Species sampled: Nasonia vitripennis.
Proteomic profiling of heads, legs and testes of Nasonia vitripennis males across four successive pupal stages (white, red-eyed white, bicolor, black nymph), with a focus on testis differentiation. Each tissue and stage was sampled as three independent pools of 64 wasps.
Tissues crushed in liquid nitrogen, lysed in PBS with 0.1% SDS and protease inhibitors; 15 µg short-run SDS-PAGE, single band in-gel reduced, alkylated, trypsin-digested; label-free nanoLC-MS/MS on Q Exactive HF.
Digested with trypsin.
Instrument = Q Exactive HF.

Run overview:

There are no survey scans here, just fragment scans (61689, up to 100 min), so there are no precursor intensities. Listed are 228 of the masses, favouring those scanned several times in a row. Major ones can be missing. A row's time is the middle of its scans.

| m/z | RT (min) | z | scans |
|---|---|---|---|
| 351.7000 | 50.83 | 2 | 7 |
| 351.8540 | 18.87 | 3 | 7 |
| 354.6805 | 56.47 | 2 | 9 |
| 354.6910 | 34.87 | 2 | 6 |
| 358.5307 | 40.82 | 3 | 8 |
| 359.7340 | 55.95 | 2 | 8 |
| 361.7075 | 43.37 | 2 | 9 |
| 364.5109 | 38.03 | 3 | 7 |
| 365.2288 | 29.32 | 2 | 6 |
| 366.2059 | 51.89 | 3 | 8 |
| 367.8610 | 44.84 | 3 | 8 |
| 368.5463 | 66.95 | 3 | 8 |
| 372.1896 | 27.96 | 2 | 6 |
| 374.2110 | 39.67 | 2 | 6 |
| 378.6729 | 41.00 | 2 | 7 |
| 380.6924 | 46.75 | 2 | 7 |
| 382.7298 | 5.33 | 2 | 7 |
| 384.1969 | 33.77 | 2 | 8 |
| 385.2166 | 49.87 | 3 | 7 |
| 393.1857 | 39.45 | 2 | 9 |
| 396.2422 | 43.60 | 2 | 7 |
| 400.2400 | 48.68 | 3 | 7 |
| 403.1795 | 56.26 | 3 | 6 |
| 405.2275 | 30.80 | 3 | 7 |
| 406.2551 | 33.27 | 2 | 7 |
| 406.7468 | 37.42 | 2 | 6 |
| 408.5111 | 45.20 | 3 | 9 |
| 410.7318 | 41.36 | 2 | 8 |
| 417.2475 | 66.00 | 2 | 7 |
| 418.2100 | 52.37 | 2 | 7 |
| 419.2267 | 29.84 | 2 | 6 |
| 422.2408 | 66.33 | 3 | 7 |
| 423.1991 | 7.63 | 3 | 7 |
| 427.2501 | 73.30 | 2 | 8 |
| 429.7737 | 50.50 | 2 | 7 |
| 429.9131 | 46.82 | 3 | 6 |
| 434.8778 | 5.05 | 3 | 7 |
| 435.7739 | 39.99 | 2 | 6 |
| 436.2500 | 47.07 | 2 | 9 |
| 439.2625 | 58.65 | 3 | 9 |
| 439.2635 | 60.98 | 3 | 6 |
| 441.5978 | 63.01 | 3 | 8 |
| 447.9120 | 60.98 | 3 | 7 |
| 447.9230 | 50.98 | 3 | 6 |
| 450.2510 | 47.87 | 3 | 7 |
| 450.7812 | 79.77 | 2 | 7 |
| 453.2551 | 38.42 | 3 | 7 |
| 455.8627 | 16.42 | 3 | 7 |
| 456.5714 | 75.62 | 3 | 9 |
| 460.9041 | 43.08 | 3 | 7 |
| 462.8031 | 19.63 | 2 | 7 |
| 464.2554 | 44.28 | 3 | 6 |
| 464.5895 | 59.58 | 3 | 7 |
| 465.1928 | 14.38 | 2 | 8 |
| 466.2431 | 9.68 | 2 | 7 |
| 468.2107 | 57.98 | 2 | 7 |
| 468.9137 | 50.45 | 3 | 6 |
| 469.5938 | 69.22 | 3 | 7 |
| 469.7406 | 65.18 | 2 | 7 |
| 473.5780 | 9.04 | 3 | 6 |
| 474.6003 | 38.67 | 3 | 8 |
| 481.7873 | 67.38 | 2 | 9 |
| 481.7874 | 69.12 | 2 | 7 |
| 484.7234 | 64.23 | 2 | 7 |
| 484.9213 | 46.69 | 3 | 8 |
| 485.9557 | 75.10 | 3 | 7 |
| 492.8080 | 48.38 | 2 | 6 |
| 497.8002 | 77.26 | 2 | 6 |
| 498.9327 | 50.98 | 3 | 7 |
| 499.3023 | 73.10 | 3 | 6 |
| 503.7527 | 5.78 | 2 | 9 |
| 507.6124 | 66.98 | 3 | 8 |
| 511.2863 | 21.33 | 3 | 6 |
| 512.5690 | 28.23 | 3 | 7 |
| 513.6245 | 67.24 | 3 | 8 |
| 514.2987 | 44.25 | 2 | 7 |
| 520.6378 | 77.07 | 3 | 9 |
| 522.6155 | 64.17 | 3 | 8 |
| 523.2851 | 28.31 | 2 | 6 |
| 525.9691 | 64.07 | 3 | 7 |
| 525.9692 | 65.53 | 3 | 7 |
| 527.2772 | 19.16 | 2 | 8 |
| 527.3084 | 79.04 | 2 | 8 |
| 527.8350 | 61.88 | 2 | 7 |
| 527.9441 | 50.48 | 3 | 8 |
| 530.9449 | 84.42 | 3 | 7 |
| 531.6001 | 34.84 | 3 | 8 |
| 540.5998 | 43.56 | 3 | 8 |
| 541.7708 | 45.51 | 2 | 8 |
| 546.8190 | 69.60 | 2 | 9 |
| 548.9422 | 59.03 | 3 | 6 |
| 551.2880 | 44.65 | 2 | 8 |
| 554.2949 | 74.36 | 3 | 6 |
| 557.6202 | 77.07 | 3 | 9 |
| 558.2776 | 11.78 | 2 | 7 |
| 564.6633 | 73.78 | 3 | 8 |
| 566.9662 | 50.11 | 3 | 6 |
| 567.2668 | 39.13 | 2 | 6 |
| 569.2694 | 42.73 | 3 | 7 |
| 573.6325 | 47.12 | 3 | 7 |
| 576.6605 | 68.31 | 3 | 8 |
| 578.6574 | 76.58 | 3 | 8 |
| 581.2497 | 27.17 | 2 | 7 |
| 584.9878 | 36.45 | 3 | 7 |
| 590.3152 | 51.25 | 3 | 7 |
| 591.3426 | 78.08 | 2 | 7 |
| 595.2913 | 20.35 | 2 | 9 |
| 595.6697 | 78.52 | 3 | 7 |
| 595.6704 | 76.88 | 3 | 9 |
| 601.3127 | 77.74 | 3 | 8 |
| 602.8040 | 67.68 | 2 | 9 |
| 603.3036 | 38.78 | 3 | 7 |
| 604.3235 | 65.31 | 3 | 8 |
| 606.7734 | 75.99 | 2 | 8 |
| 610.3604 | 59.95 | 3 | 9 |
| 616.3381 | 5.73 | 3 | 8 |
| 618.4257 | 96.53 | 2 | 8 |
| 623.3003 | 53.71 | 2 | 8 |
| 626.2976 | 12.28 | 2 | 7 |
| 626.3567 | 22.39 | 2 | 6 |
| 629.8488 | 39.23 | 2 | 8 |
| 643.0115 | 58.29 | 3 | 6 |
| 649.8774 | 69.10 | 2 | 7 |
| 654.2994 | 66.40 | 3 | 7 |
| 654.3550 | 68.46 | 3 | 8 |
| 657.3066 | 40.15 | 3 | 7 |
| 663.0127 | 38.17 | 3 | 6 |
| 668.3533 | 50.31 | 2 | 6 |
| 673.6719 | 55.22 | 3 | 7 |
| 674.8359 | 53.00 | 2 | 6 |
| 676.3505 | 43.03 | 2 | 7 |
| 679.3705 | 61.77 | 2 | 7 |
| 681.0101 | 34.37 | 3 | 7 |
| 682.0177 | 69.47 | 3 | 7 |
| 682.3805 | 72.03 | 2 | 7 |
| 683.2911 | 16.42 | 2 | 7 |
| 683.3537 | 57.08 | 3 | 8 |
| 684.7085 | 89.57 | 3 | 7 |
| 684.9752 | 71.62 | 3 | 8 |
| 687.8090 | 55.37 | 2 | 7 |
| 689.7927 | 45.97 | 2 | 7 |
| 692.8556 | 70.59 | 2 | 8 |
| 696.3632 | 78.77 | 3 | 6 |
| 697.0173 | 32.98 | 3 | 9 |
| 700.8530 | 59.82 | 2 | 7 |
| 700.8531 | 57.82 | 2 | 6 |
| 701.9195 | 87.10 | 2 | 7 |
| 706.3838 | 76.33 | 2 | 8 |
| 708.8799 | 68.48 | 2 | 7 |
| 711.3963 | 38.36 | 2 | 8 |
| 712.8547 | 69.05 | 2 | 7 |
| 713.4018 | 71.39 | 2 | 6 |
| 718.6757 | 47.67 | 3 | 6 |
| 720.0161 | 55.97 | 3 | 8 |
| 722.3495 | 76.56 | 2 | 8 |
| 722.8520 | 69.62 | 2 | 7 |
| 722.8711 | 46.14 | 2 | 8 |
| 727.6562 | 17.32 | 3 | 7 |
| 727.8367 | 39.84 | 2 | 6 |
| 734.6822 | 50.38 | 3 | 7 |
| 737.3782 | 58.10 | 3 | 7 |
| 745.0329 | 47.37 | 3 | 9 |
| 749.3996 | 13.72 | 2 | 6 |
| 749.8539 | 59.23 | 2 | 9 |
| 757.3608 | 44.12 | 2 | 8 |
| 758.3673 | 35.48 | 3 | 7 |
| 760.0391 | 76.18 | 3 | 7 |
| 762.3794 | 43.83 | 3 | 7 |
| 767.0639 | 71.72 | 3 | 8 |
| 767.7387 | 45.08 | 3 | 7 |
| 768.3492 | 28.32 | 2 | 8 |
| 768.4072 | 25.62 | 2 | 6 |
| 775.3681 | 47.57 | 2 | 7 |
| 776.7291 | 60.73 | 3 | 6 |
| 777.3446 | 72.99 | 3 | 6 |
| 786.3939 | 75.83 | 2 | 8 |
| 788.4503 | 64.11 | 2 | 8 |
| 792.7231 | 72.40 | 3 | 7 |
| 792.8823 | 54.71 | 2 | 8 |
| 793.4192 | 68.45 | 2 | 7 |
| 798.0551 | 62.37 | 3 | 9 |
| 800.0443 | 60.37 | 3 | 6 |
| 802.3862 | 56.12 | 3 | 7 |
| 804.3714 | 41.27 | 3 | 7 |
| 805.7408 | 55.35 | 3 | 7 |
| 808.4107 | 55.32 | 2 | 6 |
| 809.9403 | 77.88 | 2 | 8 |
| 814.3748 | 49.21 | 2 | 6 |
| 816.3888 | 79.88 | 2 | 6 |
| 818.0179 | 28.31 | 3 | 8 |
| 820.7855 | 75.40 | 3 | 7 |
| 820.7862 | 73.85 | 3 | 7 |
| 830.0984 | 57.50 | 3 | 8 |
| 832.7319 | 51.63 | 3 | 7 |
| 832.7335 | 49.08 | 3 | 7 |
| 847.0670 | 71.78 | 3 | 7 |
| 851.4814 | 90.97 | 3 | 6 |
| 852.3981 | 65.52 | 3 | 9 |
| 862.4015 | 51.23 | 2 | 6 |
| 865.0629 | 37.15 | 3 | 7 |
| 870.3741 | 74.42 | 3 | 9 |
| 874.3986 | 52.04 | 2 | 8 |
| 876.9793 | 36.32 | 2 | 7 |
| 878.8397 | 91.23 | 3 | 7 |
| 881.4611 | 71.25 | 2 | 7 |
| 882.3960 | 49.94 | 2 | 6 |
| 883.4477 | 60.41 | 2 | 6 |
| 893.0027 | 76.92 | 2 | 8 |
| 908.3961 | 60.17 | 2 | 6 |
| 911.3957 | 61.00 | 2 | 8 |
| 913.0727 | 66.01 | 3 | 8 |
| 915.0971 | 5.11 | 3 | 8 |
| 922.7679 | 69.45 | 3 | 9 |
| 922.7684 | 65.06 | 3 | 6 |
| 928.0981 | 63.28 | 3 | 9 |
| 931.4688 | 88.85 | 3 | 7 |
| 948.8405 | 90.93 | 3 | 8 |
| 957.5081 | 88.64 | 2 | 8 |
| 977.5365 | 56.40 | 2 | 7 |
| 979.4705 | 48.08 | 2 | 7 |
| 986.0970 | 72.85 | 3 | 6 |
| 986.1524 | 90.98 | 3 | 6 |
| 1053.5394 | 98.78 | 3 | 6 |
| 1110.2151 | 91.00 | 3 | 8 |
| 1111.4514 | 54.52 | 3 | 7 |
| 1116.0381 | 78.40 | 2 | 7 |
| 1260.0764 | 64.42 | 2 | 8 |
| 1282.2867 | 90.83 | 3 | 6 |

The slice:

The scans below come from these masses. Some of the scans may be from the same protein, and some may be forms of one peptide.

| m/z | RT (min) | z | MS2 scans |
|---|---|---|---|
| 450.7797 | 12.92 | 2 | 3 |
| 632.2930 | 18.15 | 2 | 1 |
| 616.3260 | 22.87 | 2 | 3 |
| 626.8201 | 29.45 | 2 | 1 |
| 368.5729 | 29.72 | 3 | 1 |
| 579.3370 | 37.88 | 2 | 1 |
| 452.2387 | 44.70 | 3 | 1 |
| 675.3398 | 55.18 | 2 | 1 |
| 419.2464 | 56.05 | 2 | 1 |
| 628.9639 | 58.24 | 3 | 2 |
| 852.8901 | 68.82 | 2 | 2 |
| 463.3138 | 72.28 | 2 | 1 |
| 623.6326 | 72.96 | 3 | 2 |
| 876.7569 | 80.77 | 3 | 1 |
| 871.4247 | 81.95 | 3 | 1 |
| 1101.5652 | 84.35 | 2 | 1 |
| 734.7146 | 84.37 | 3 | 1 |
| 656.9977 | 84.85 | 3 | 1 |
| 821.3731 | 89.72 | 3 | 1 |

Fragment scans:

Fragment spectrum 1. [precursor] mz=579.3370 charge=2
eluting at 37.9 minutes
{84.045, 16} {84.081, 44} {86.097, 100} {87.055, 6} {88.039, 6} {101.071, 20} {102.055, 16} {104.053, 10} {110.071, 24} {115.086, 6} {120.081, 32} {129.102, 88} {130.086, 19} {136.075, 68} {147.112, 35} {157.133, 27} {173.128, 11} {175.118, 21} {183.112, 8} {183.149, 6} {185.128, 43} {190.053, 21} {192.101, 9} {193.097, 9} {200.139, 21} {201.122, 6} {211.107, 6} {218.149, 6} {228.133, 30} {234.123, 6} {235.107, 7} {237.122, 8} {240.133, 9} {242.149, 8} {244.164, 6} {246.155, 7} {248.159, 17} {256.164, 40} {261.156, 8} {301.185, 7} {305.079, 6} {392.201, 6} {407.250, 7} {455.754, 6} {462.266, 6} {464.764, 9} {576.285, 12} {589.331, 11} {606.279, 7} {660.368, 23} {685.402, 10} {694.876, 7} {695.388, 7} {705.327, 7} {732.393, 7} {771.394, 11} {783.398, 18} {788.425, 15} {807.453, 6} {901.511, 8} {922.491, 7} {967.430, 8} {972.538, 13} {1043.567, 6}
Explained peaks: none made
Candidates: no peptide assigned

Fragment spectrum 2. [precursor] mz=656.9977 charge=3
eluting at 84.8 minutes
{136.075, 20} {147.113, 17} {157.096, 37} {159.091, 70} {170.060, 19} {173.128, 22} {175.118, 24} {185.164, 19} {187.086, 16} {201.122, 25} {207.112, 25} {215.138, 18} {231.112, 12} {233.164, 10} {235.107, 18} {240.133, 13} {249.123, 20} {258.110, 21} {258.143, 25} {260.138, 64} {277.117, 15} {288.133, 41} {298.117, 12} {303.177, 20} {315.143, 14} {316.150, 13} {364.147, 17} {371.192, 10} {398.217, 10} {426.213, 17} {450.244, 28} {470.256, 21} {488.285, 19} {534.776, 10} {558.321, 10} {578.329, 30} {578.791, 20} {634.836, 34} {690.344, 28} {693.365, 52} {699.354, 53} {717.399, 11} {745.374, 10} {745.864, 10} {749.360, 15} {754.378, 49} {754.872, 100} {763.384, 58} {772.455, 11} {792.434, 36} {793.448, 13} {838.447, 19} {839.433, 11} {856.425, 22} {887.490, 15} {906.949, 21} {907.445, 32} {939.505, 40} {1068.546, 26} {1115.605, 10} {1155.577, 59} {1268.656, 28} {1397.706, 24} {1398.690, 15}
Explained peaks: 754.872 (y13-NH3++); 159.091 (Imm-W); 260.138 (internal-TW-CO); 1155.577 (y10); 763.384 (y13++); 699.354 (y12++); 693.365 (y6); 754.378 (y13-H2O++); 288.133 (internal-TW); 939.505 (y8); 157.096 (b2); 792.434 (y7); 634.836 (y11++); 907.445 (y15++ isotope); 1268.656 (y11); 450.244 (y4); 690.344 (y12-H2O++); 1068.546 (y9); 258.143 (b3); 201.122 (internal-VT); 175.118 (y1); 1397.706 (y12); 856.425 (y14++); 173.128 (internal-VT-CO); 258.110 (internal-QE); 470.256 (y8++); 906.949 (y15++); 303.177 (y3); 249.123 (internal-EF-CO); 426.213 (b4-H2O); 364.147 (internal-SEF); 277.117 (internal-EF); 315.143 (internal-WQ); 240.133 (b3-H2O); 534.776 (y9++); 371.192 (internal-QEL)
Candidates:
1. GVTWQELSEFVDKFGAR (99%)

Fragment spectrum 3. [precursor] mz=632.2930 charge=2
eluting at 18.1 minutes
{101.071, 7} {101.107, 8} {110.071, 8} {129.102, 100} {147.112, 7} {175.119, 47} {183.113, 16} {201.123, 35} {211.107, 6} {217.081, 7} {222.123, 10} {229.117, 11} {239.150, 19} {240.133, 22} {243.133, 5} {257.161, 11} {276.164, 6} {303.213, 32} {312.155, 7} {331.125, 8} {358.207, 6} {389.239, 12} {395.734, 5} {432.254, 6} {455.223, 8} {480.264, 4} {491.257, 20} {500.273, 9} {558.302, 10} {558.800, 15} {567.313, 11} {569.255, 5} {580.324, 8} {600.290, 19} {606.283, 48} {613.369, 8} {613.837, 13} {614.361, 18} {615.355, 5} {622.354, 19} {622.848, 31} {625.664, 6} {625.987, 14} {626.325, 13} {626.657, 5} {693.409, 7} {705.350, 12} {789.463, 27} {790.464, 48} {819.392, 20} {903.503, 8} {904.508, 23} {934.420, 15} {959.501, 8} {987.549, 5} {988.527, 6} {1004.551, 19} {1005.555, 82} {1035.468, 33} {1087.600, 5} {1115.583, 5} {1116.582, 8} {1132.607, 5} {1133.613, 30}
Explained peaks: 175.119 (y1); 303.213 (y2); 600.290 (p-CH4SO++); 110.071 (Imm-H); 101.107 (Imm-K); 959.501 (y7); 693.409 (y5); 480.264 (y7++)
Candidates:
1. (+42.01)-M(+15.99)DHENIYKR (90%)
Probable second peptide in the scan: KQTNPLFEKR, 2+, precursor 630.86. Ions: 257.161 (b2); 358.207 (b3); 432.254 (y3); 789.463 (y6); 903.503 (y7); 1004.551 (y8); 1132.607 (y9)

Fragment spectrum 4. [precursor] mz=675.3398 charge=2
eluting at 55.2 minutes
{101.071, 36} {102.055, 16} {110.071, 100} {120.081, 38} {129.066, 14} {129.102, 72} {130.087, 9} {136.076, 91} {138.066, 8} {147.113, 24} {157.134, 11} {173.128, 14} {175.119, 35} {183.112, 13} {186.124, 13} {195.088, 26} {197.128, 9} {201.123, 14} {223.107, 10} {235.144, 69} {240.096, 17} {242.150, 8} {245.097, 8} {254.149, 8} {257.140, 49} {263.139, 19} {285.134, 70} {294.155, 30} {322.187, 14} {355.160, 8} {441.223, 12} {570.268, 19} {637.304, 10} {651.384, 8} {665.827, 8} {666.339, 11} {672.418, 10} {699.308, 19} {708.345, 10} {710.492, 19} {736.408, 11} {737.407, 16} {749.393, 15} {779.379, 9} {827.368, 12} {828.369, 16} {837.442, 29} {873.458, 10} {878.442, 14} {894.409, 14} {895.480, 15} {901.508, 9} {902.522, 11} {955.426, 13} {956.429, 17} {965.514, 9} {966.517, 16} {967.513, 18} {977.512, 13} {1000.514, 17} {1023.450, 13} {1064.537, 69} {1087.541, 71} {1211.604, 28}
Explained peaks: 110.071 (Imm-H); 285.134 (b2); 1064.537 (y9); 257.140 (a2); 120.081 (Imm-F); 101.071 (Imm-Q); 175.119 (y1); 1211.604 (y10); 102.055 (Imm-E); 749.393 (y6); 322.187 (y2); 878.442 (y7); 977.512 (y8); 665.827 (p-H2O++)
Candidates:
1. HFSVEGQLEFR via the M+1 peak (90%)
Probable second peptide in the scan: YVSYGETVLYR, 2+, precursor 675.34. Ions: 263.139 (b2); 651.384 (y5); 837.442 (y7); 1000.514 (y8); 1087.541 (y9)

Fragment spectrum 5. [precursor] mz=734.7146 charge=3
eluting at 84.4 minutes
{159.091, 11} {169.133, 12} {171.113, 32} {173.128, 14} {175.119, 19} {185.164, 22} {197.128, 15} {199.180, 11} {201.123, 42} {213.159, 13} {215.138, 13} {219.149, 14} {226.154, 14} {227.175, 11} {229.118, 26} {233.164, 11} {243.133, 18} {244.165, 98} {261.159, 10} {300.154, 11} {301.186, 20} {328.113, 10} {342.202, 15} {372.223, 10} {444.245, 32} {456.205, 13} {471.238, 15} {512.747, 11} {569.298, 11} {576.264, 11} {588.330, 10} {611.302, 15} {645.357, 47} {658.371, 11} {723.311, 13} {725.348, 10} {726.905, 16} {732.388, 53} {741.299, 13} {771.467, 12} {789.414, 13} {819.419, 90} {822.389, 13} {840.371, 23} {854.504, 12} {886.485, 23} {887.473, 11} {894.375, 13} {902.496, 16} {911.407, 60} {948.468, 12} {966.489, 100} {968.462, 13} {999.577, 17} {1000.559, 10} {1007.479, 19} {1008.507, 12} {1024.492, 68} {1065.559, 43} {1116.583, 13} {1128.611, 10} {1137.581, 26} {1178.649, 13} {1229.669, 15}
Explained peaks: 966.489 (y10); 244.165 (y2); 819.419 (y9); 1024.492 (b10); 911.407 (b9); 732.388 (y8); 645.357 (y7); 1065.559 (y11); 201.123 (internal-VE-CO); 171.113 (b2); 229.118 (internal-VE); 1137.581 (b11); 840.371 (b8); 185.164 (internal-IV-CO); 611.302 (internal-PDDVAL); 226.154 (y2-H2O); 741.299 (b7); 213.159 (internal-IV); 894.375 (b9-NH3); 1178.649 (y12); 948.468 (y10-H2O); 300.154 (b3); 227.175 (internal-LI); 199.180 (internal-LI-CO); 328.113 (internal-PDD); 588.330 (y6)
Candidates:
1. AVENPDDVALIVFSSGSSGLPK (99%)

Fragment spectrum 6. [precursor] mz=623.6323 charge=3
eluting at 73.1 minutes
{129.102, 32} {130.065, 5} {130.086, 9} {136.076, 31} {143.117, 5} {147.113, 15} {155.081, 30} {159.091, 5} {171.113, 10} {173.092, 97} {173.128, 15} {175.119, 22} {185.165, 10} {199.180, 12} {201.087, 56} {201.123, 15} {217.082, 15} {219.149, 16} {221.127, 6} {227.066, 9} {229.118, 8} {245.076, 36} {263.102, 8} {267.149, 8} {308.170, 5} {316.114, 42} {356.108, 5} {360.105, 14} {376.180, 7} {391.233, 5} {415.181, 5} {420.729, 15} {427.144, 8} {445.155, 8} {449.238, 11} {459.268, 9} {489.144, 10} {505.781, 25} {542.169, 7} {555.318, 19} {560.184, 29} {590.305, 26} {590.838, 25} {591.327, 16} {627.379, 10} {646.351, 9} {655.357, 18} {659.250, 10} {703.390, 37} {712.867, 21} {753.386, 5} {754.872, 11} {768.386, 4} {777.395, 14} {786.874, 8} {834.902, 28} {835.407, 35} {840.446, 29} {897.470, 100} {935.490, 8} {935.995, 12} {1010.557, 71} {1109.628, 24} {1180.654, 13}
Explained peaks: 897.470 (y8); 173.092 (a2); 1010.557 (y9); 201.087 (b2); 316.114 (b3); 703.390 (y6); 245.076 (internal-ED); 835.407 (y15++ isotope); 560.184 (b5); 840.446 (y7); 834.902 (y15++); 590.305 (y5); 505.781 (y9++); 590.838 (y11++); 1109.628 (y10); 175.119 (y1); 712.867 (y13++); 555.318 (y10++); 655.357 (y12++); 217.082 (internal-ED-CO); 420.729 (y7++); 360.105 (internal-DED); 777.395 (y14++); 1180.654 (y11); 449.238 (y8++); 171.113 (internal-AV); 489.144 (internal-EDED); 227.066 (internal-ED-H2O); 459.268 (y4); 646.351 (y12-H2O++); 427.144 (b4-H2O); 445.155 (b4); 542.169 (b5-H2O); 415.181 (internal-DEAV); 143.117 (internal-AV-CO); 308.170 (internal-LGH); 768.386 (y14-H2O++)
Candidates:
1. AEDEDEAVLGHLMNVAR (99%)

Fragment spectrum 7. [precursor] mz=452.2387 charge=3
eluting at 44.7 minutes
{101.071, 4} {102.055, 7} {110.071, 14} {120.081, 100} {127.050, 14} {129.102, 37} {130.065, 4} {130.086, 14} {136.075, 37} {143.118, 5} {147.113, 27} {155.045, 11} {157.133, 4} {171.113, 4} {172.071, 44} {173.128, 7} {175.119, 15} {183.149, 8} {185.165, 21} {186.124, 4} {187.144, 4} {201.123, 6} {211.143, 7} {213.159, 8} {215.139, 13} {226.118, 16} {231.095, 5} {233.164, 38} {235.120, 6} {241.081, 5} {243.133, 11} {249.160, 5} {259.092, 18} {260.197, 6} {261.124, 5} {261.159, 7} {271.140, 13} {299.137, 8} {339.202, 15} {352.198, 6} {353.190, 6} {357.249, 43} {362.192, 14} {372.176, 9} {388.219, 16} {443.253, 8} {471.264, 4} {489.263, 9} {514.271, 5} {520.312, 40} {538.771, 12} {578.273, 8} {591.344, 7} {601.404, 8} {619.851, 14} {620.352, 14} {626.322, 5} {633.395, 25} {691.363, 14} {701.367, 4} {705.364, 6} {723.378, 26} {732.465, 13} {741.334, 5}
Explained peaks: 120.081 (Imm-F); 233.164 (a2); 129.102 (y1-H2O); 147.113 (y1); 723.378 (y7); 388.219 (y4); 362.192 (y7++); 110.071 (Imm-H); 130.086 (y1-NH3); 538.771 (y10-H2O++); 372.176 (internal-LEE); 489.263 (y5); 261.159 (b2); 102.055 (Imm-E); 705.364 (y7-H2O); 353.190 (y7-H2O++); 626.322 (y6); 186.124 (y2-H2O)
Candidates:
1. FLEELPHTPSGK (99%)

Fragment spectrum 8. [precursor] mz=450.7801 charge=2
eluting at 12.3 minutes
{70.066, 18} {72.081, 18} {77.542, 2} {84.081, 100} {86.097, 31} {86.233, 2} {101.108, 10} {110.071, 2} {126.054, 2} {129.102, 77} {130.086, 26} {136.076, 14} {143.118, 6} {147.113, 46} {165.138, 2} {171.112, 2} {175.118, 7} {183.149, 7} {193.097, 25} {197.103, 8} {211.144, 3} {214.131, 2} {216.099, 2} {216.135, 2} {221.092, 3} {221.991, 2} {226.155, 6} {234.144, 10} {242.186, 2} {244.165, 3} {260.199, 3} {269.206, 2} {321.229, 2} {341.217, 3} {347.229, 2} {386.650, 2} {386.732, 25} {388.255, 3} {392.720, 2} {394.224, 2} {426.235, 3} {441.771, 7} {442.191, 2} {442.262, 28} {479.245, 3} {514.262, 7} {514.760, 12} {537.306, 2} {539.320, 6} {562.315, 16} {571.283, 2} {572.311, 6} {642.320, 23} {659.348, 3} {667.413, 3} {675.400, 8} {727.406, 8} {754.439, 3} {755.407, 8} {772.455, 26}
Explained peaks: 84.081 (Imm-K-NH3); 129.102 (y1-H2O); 147.113 (y1); 86.097 (Imm-L/I); 442.262 (p-NH3++); 772.455 (y7); 130.086 (y1-NH3); 386.732 (y7++); 70.066 (Imm-P); 562.315 (y5); 234.144 (y2); 101.108 (a1); 675.400 (y6); 441.771 (p-H2O++); 183.149 (internal-PI-CO); 539.320 (internal-PISQL); 226.155 (b2); 754.439 (b7); 211.144 (internal-PI); 426.235 (internal-PISQ); 667.413 (b6); 321.229 (b3-H2O); 216.099 (internal-SQ); 537.306 (b5-NH3); 347.229 (y3); 216.135 (y2-H2O)
Candidates:
1. KPISQLSK (99%)
Probable second peptide in the scan: ERVEGAIK, 2+, precursor 451.26. Ions: 260.199 (y2); 388.255 (y4); 514.262 (b4); 571.283 (b5); 642.320 (b6); 755.407 (b7)

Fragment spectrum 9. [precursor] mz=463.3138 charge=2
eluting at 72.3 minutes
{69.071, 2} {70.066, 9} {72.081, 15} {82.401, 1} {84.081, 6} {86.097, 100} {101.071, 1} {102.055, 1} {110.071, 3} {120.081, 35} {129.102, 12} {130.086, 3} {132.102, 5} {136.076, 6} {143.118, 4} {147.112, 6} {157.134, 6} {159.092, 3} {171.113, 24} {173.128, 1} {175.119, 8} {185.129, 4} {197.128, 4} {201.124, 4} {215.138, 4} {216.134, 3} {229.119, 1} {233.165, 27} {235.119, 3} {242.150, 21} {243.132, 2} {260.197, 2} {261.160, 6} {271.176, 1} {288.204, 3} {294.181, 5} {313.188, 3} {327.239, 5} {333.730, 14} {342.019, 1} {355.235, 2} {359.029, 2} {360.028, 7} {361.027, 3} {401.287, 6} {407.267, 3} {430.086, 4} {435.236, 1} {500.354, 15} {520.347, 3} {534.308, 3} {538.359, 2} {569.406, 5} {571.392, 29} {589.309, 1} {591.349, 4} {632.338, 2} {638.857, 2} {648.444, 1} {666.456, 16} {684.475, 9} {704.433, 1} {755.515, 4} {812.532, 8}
Explained peaks: 86.097 (Imm-L/I); 571.392 (y5); 171.113 (b2); 242.150 (b3); 500.354 (y4); 72.081 (Imm-V); 684.475 (y6); 812.532 (y8); 175.119 (y1); 401.287 (y3); 157.134 (internal-AL-CO); 327.239 (a4); 755.515 (y7); 143.118 (a2); 185.129 (internal-AL); 288.204 (y2); 313.188 (internal-GALA); 355.235 (b4); 271.176 (y2-NH3)
Candidates:
1. LGALAVLIR (99%)

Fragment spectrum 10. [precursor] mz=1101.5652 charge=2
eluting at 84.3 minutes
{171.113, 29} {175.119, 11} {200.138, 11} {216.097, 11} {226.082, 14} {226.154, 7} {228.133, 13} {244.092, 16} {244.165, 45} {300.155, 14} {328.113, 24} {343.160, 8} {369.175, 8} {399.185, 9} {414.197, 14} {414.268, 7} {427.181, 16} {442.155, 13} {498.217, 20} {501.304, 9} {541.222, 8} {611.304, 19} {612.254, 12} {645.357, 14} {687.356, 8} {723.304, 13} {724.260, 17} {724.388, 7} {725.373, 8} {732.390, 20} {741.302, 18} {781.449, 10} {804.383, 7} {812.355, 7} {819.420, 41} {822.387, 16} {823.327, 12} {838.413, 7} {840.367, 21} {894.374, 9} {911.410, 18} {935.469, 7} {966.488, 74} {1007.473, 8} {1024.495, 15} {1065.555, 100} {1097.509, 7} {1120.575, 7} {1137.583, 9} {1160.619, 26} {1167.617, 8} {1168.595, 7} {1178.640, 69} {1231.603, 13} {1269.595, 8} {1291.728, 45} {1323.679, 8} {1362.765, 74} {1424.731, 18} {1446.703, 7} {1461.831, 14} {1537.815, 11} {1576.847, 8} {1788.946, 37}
Same neutral mass as scan 5, at another charge and at about the same time. Recurring here: scan 5's b11, y2, y7, y8, y9, y10, y11 and y12.
Explained peaks: 1065.555 (y11); 966.488 (y10); 1362.765 (y14); 1178.640 (y12); 1291.728 (y13); 244.165 (y2); 819.420 (y9); 1788.946 (y18); 171.113 (b2); 1160.619 (y12-H2O); 328.113 (internal-PDD); 840.367 (b8); 732.390 (y8); 498.217 (internal-PDDVA); 611.304 (internal-PDDVAL); 911.410 (b9); 741.302 (b7); 427.181 (internal-PDDV); 244.092 (internal-EN); 1024.495 (b10); 300.155 (b3); 414.197 (b4); 645.357 (y7); 226.082 (internal-EN-H2O); 1461.831 (y15); 442.155 (internal-NPDD); 216.097 (internal-EN-CO); 1137.583 (b11); 894.374 (b9-NH3); 501.304 (y5); 1576.847 (y16); 1007.473 (b10-NH3); 343.160 (internal-VEN); 226.154 (y2-H2O); 414.268 (y4)
Candidates:
1. AVENPDDVALIVFSSGSSGLPK (99%)

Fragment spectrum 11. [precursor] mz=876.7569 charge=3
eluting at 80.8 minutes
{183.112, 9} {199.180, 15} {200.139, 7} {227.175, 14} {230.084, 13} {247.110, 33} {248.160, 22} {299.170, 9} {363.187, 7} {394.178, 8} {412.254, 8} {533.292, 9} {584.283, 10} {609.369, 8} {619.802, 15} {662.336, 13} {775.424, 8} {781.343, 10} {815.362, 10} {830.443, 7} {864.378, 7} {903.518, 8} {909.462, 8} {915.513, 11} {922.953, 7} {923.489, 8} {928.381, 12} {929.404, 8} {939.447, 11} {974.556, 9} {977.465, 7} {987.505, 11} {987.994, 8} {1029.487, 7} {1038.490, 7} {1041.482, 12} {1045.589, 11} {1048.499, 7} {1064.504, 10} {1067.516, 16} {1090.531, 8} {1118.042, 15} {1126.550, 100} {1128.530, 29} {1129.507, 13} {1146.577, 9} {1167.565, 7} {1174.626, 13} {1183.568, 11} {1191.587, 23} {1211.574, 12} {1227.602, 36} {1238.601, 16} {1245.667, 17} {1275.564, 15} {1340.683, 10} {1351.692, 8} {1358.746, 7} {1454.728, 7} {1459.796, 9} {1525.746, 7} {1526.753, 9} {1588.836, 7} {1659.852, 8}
Explained peaks: 247.110 (b2); 1191.587 (y22++); 248.160 (y2); 1245.667 (y12); 1067.516 (y20++); 1118.042 (y21++); 662.336 (y6); 1174.626 (y11); 987.505 (y19++); 1045.589 (y10); 533.292 (y5); 1459.796 (y14); 974.556 (y9); 183.112 (b2-CH4SO); 775.424 (y7); 903.518 (y8); 394.178 (b3); 1048.499 (b19++); 1588.836 (y15); 1358.746 (y13); 363.187 (y3); 830.443 (y16++)
Candidates:
1. VM(+15.99)FTC(+57.02)ENAAETLAEAAKLEGIDTK (99%)
Probable second peptide in the scan: LLANLTPTLSYDQFR, 2+, precursor 876.47. Ions: 227.175 (b2); 412.254 (b4); 815.362 (y6); 1126.550 (y9); 1227.602 (y10); 1340.683 (y11); 1454.728 (y12)

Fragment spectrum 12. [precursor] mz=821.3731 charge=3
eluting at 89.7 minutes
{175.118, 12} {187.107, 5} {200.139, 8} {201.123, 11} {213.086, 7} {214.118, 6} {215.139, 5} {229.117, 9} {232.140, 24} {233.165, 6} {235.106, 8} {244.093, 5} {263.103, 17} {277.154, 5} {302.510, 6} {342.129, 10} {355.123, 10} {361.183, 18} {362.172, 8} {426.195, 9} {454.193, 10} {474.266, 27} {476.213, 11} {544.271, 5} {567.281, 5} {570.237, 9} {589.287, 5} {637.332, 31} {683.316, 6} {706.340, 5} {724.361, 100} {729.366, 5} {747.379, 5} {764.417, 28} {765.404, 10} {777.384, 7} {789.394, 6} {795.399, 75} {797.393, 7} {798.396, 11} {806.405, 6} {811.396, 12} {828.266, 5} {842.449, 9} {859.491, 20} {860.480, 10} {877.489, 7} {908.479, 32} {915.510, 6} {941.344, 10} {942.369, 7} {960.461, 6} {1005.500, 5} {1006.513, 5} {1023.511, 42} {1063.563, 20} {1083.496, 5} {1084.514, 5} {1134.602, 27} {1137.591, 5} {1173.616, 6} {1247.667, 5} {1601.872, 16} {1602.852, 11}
Explained peaks: none made
Candidates: unknown

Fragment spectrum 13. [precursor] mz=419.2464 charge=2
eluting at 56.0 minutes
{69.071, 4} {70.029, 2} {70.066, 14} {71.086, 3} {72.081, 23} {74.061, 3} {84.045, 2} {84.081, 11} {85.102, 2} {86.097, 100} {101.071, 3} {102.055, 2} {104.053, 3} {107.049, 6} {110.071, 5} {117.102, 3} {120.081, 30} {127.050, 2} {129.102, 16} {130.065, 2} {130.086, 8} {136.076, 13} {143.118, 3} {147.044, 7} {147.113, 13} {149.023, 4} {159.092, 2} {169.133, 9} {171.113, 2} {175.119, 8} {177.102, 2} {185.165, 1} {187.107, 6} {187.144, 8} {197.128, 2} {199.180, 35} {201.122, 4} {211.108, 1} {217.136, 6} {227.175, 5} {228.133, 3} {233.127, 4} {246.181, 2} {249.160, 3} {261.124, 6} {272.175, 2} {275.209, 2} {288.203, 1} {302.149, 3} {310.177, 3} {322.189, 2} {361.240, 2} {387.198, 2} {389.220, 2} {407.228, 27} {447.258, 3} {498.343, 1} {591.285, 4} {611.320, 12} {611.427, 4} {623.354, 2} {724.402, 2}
Explained peaks: 86.097 (Imm-L/I); 199.180 (a2); 120.081 (Imm-F); 407.228 (y3); 129.102 (y1-H2O); 70.066 (Imm-P); 136.076 (Imm-Y); 147.113 (y1); 611.320 (y5); 84.081 (Imm-K-NH3); 130.086 (y1-NH3); 261.124 (internal-PY); 227.175 (b2); 233.127 (internal-PY-CO); 302.149 (internal-GFP); 310.177 (y2); 143.118 (internal-IG-CO); 389.220 (y3-H2O); 724.402 (y6); 171.113 (internal-IG)
Candidates:
1. IIGFPYK (99%)

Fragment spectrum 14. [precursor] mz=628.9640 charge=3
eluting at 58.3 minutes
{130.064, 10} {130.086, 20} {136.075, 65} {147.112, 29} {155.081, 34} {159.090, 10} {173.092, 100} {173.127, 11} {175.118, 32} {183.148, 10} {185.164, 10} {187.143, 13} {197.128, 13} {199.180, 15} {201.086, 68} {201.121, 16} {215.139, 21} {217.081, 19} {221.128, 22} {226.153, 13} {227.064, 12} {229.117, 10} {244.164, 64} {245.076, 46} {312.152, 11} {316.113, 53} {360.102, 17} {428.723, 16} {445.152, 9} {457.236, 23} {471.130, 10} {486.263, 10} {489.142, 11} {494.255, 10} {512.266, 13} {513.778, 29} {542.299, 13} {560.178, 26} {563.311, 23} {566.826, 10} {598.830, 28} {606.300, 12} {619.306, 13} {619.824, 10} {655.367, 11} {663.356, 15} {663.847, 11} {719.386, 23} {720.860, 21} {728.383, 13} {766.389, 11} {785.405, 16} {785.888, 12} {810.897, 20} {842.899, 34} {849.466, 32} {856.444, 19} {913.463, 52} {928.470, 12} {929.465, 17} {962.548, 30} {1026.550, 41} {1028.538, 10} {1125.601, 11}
Against scan 6, this peptide measures about 16.00 Da heavier. The peaks in common include scan 6's b2, b3, b4, b5 and y1. Shifted by that mass, divided by the ion's charge: that scan's y5 to 606.300, y6 to 719.386, y7 to 856.444, y7++ to 428.723, y8 to 913.463.
Explained peaks: 173.092 (a2); 201.086 (b2); 316.113 (b3); 913.463 (y8); 245.076 (internal-ED); 1026.550 (y9); 842.899 (y15++); 849.466 (y8-CH4SO); 175.118 (y1); 962.548 (y9-CH4SO); 513.778 (y9++); 598.830 (y11++); 560.178 (b5); 457.236 (y8++); 563.311 (y10++); 719.386 (y6); 720.860 (y13++); 810.897 (y15-CH4SO++); 856.444 (y7); 217.081 (internal-ED-CO); 360.102 (internal-DED); 428.723 (y7++); 663.356 (y12++); 542.299 (y5-CH4SO); 606.300 (y5); 227.064 (internal-ED-H2O); 489.142 (internal-EDED); 445.152 (b4)
Candidates:
1. AEDEDEAVLGHLM(+15.99)NVAR (99%)

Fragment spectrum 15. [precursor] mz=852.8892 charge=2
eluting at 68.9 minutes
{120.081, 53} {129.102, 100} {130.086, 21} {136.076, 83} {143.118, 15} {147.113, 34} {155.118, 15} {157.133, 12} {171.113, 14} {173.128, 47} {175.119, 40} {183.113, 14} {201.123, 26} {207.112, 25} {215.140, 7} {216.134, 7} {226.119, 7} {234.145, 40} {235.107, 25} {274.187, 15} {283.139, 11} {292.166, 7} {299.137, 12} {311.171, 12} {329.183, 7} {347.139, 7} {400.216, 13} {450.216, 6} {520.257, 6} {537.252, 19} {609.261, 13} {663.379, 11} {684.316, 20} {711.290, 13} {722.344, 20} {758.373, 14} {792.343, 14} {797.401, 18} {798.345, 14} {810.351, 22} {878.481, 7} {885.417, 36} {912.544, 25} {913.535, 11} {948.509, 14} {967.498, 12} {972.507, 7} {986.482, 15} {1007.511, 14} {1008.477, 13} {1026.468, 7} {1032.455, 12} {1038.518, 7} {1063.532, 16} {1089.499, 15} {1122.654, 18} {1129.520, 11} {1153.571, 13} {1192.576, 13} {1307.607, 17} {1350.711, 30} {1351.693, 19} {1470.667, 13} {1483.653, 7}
Explained peaks: 136.076 (Imm-Y); 120.081 (Imm-F); 175.119 (y1); 207.112 (a2); 235.107 (b2); 1307.607 (y11); 1063.532 (y9); 948.509 (y8); 1470.667 (y12); 1192.576 (y10); 663.379 (y5)
Candidates:
1. AYYDEDGEVFIVER (99%)

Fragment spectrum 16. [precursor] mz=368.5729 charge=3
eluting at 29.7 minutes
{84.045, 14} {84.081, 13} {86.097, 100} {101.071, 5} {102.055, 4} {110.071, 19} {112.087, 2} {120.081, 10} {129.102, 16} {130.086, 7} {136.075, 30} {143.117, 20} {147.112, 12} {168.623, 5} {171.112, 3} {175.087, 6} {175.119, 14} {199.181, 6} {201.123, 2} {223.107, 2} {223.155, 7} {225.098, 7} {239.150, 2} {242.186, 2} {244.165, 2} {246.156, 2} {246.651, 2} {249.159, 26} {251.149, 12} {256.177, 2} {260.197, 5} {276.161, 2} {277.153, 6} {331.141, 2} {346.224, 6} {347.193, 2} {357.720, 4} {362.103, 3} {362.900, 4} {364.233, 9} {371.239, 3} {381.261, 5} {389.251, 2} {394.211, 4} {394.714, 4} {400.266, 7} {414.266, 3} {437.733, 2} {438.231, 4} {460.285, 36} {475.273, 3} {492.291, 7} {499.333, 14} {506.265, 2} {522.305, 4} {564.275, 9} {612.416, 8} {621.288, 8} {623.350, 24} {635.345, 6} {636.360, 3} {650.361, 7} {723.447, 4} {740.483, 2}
Explained peaks: 86.097 (Imm-L/I); 110.071 (Imm-H); 129.102 (y1-H2O); 499.333 (y4); 84.045 (Imm-Q-NH3); 84.081 (Imm-K-NH3); 147.112 (y1); 251.149 (b2); 364.233 (b3); 612.416 (y5); 130.086 (y1-NH3); 492.291 (b4); 400.266 (y3); 223.155 (a2); 346.224 (b3-H2O); 101.071 (Imm-Q); 723.447 (y6-NH3); 362.900 (p-NH3+++); 244.165 (y2); 112.087 (Imm-R-NH3); 246.651 (b4++)
Candidates:
1. HLIQLVRPK (99%)

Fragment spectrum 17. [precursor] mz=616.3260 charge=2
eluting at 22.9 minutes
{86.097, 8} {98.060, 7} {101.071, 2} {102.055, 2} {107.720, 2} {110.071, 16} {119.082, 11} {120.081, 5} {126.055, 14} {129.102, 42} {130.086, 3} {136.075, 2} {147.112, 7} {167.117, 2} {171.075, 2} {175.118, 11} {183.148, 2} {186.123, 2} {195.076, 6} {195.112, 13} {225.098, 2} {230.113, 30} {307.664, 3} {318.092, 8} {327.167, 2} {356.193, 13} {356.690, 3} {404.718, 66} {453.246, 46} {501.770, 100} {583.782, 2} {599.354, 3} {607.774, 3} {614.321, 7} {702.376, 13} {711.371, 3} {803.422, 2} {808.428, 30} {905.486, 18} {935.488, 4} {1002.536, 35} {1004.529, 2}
Explained peaks: 501.770 (y10++); 404.718 (y8++); 453.246 (y9++); 1002.536 (y10); 230.113 (b2); 808.428 (y8); 905.486 (y9); 195.112 (internal-PP); 356.193 (y7++); 175.118 (y1); 614.321 (y6); 711.371 (y7); 307.664 (y6++); 101.071 (Imm-Q); 167.117 (internal-PP-CO); 327.167 (b3)
Candidates:
1. TQPPPPPSAPSR (99%)

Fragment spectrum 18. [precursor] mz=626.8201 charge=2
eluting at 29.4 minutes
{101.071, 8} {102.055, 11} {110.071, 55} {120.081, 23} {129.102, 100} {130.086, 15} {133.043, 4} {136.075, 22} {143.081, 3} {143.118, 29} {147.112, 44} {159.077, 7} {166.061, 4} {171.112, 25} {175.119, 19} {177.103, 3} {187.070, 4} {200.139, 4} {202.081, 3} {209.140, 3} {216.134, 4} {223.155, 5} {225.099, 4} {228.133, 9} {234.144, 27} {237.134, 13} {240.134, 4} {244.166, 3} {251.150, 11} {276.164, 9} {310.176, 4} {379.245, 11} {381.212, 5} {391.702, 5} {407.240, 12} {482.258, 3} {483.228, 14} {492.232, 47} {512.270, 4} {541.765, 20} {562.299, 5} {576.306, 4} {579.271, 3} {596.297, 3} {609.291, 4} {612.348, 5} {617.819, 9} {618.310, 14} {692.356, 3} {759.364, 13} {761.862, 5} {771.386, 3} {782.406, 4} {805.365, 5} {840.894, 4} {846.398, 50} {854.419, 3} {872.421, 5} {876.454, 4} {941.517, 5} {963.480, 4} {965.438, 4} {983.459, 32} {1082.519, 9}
Explained peaks: 129.102 (y1-H2O); 110.071 (Imm-H); 846.398 (y7); 492.232 (y8++); 147.112 (y1); 983.459 (y8); 143.118 (a2); 234.144 (y2); 171.112 (b2); 120.081 (Imm-F); 136.075 (Imm-Y); 541.765 (y9++); 130.086 (y1-NH3); 618.310 (p-NH3++); 483.228 (y8-H2O++); 759.364 (y6); 237.134 (internal-VH); 407.240 (b4); 379.245 (a4); 1082.519 (y9); 617.819 (p-H2O++); 872.421 (b8); 381.212 (y3); 216.134 (y2-H2O); 965.438 (y8-H2O); 225.099 (internal-HS); 854.419 (b8-H2O); 209.140 (internal-VH-CO); 482.258 (y4); 771.386 (b7); 579.271 (y5-NH3); 596.297 (y5)
Candidates:
1. GIVHSYNTFSK (99%)

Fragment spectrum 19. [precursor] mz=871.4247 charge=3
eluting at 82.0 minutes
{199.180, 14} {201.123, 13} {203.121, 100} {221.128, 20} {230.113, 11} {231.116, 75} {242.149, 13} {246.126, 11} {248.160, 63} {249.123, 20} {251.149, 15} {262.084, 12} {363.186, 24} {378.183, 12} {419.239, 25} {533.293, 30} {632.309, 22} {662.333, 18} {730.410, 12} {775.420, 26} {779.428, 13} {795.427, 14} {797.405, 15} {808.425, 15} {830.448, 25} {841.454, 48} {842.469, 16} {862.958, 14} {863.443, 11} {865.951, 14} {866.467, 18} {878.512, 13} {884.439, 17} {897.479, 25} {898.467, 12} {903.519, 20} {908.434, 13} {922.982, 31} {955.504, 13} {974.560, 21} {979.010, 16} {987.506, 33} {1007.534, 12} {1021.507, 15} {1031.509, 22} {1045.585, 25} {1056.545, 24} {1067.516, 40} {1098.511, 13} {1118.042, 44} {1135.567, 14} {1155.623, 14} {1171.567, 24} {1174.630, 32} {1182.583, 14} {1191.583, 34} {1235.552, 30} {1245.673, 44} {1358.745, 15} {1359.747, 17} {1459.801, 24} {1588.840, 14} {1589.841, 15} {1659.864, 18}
Against scan 11, the neutral mass is about 16.00 Da lighter. Recurring here: that scan's y13, y14, y15, y16++, y19++, y20++, y21++ and y22++. Moved by the same mass: scan 11's b2 to 231.116, b3 to 378.183.
Explained peaks: 203.121 (a2); 231.116 (b2); 248.160 (y2); 1245.673 (y12); 1118.042 (y21++); 1067.516 (y20++); 1191.583 (y22++); 987.506 (y19++); 1174.630 (y11); 922.982 (y18++); 533.293 (y5); 775.420 (y7); 1045.585 (y10); 830.448 (y16++); 363.186 (y3); 1459.801 (y14); 974.560 (y9); 221.128 (internal-FT-CO); 249.123 (internal-FT); 903.519 (y8); 1659.864 (y16); 662.333 (y6); 1359.747 (y13 isotope); 1358.745 (y13); 1589.841 (y15 isotope); 1182.583 (y22-H2O++); 1588.840 (y15); 865.951 (y17++); 730.410 (y14++); 262.084 (internal-TC(+57.02)); 378.183 (b3)
Candidates:
1. VMFTC(+57.02)ENAAETLAEAAKLEGIDTK (99%)

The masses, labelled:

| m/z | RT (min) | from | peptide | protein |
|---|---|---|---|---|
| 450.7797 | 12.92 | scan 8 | KPISQLSK | HIT domain-containing protein (A0A7M7LRI9) |
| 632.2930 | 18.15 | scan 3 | (+42.01)-M(+15.99)DHENIYKR | Luciferin 4-monooxygenase (A0A7M7LKS2) |
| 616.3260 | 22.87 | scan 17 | TQPPPPPSAPSR | Serpin domain-containing protein (A0A7M7H567) |
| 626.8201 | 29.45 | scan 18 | GIVHSYNTFSK | Luciferin 4-monooxygenase (A0A7M7LKS2) |
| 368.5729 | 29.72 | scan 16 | HLIQLVRPK | Luciferin 4-monooxygenase (A0A7M7LKS2) |
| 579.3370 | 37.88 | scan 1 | unknown | - |
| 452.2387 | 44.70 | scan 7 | FLEELPHTPSGK | Luciferin 4-monooxygenase (A0A7M7LKS2) |
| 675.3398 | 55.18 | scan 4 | HFSVEGQLEFR via the M+1 peak | Heat shock protein 83 (A0A7M7GKI1) |
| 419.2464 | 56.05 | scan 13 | IIGFPYK | Serpin domain-containing protein (A0A7M7H567) |
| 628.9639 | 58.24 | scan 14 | AEDEDEAVLGHLM(+15.99)NVAR | HIT domain-containing protein (A0A7M7LRI9) |
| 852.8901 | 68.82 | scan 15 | AYYDEDGEVFIVER | Luciferin 4-monooxygenase (A0A7M7LKS2) |
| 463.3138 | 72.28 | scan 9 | LGALAVLIR | Carboxypeptidase Q (A0A7M7Q179) |
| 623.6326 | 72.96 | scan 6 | AEDEDEAVLGHLMNVAR | HIT domain-containing protein (A0A7M7LRI9) |
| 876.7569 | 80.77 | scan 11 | VM(+15.99)FTC(+57.02)ENAAETLAEAAKLEGIDTK | Luciferin 4-monooxygenase (A0A7M7LKS2) |
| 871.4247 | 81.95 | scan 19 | VMFTC(+57.02)ENAAETLAEAAKLEGIDTK | Luciferin 4-monooxygenase (A0A7M7LKS2) |
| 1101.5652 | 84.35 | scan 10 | AVENPDDVALIVFSSGSSGLPK | Luciferin 4-monooxygenase (A0A7M7LKS2) |
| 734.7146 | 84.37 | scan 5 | AVENPDDVALIVFSSGSSGLPK | Luciferin 4-monooxygenase (A0A7M7LKS2) |
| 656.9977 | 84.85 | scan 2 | GVTWQELSEFVDKFGAR | Carboxypeptidase Q (A0A7M7Q179) |
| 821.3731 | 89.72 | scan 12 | unknown | - |

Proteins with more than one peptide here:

- Scans 2 and 9: 2 peptides of Carboxypeptidase Q (A0A7M7Q179). These scans cover residues 361-377 and 497-505 of its 784 residues.
- Scans 3, 5, 7, 10, 11, 15, 16, 18 and 19: 7 peptides of Luciferin 4-monooxygenase (100678103, A0A7M7LKS2). These scans cover residues 1-9, 124-156, 188-220, 422-435 and 515-526 of its 542 residues.
- Scans 6, 8 and 14: 2 peptides of HIT domain-containing protein (A0A7M7LRI9). These scans cover residues 89-113 of its 157 residues.
- Scans 13 and 17: 2 peptides of Serpin domain-containing protein (A0A7M7H567). These scans cover residues 342-348 and 439-450 of its 624 residues.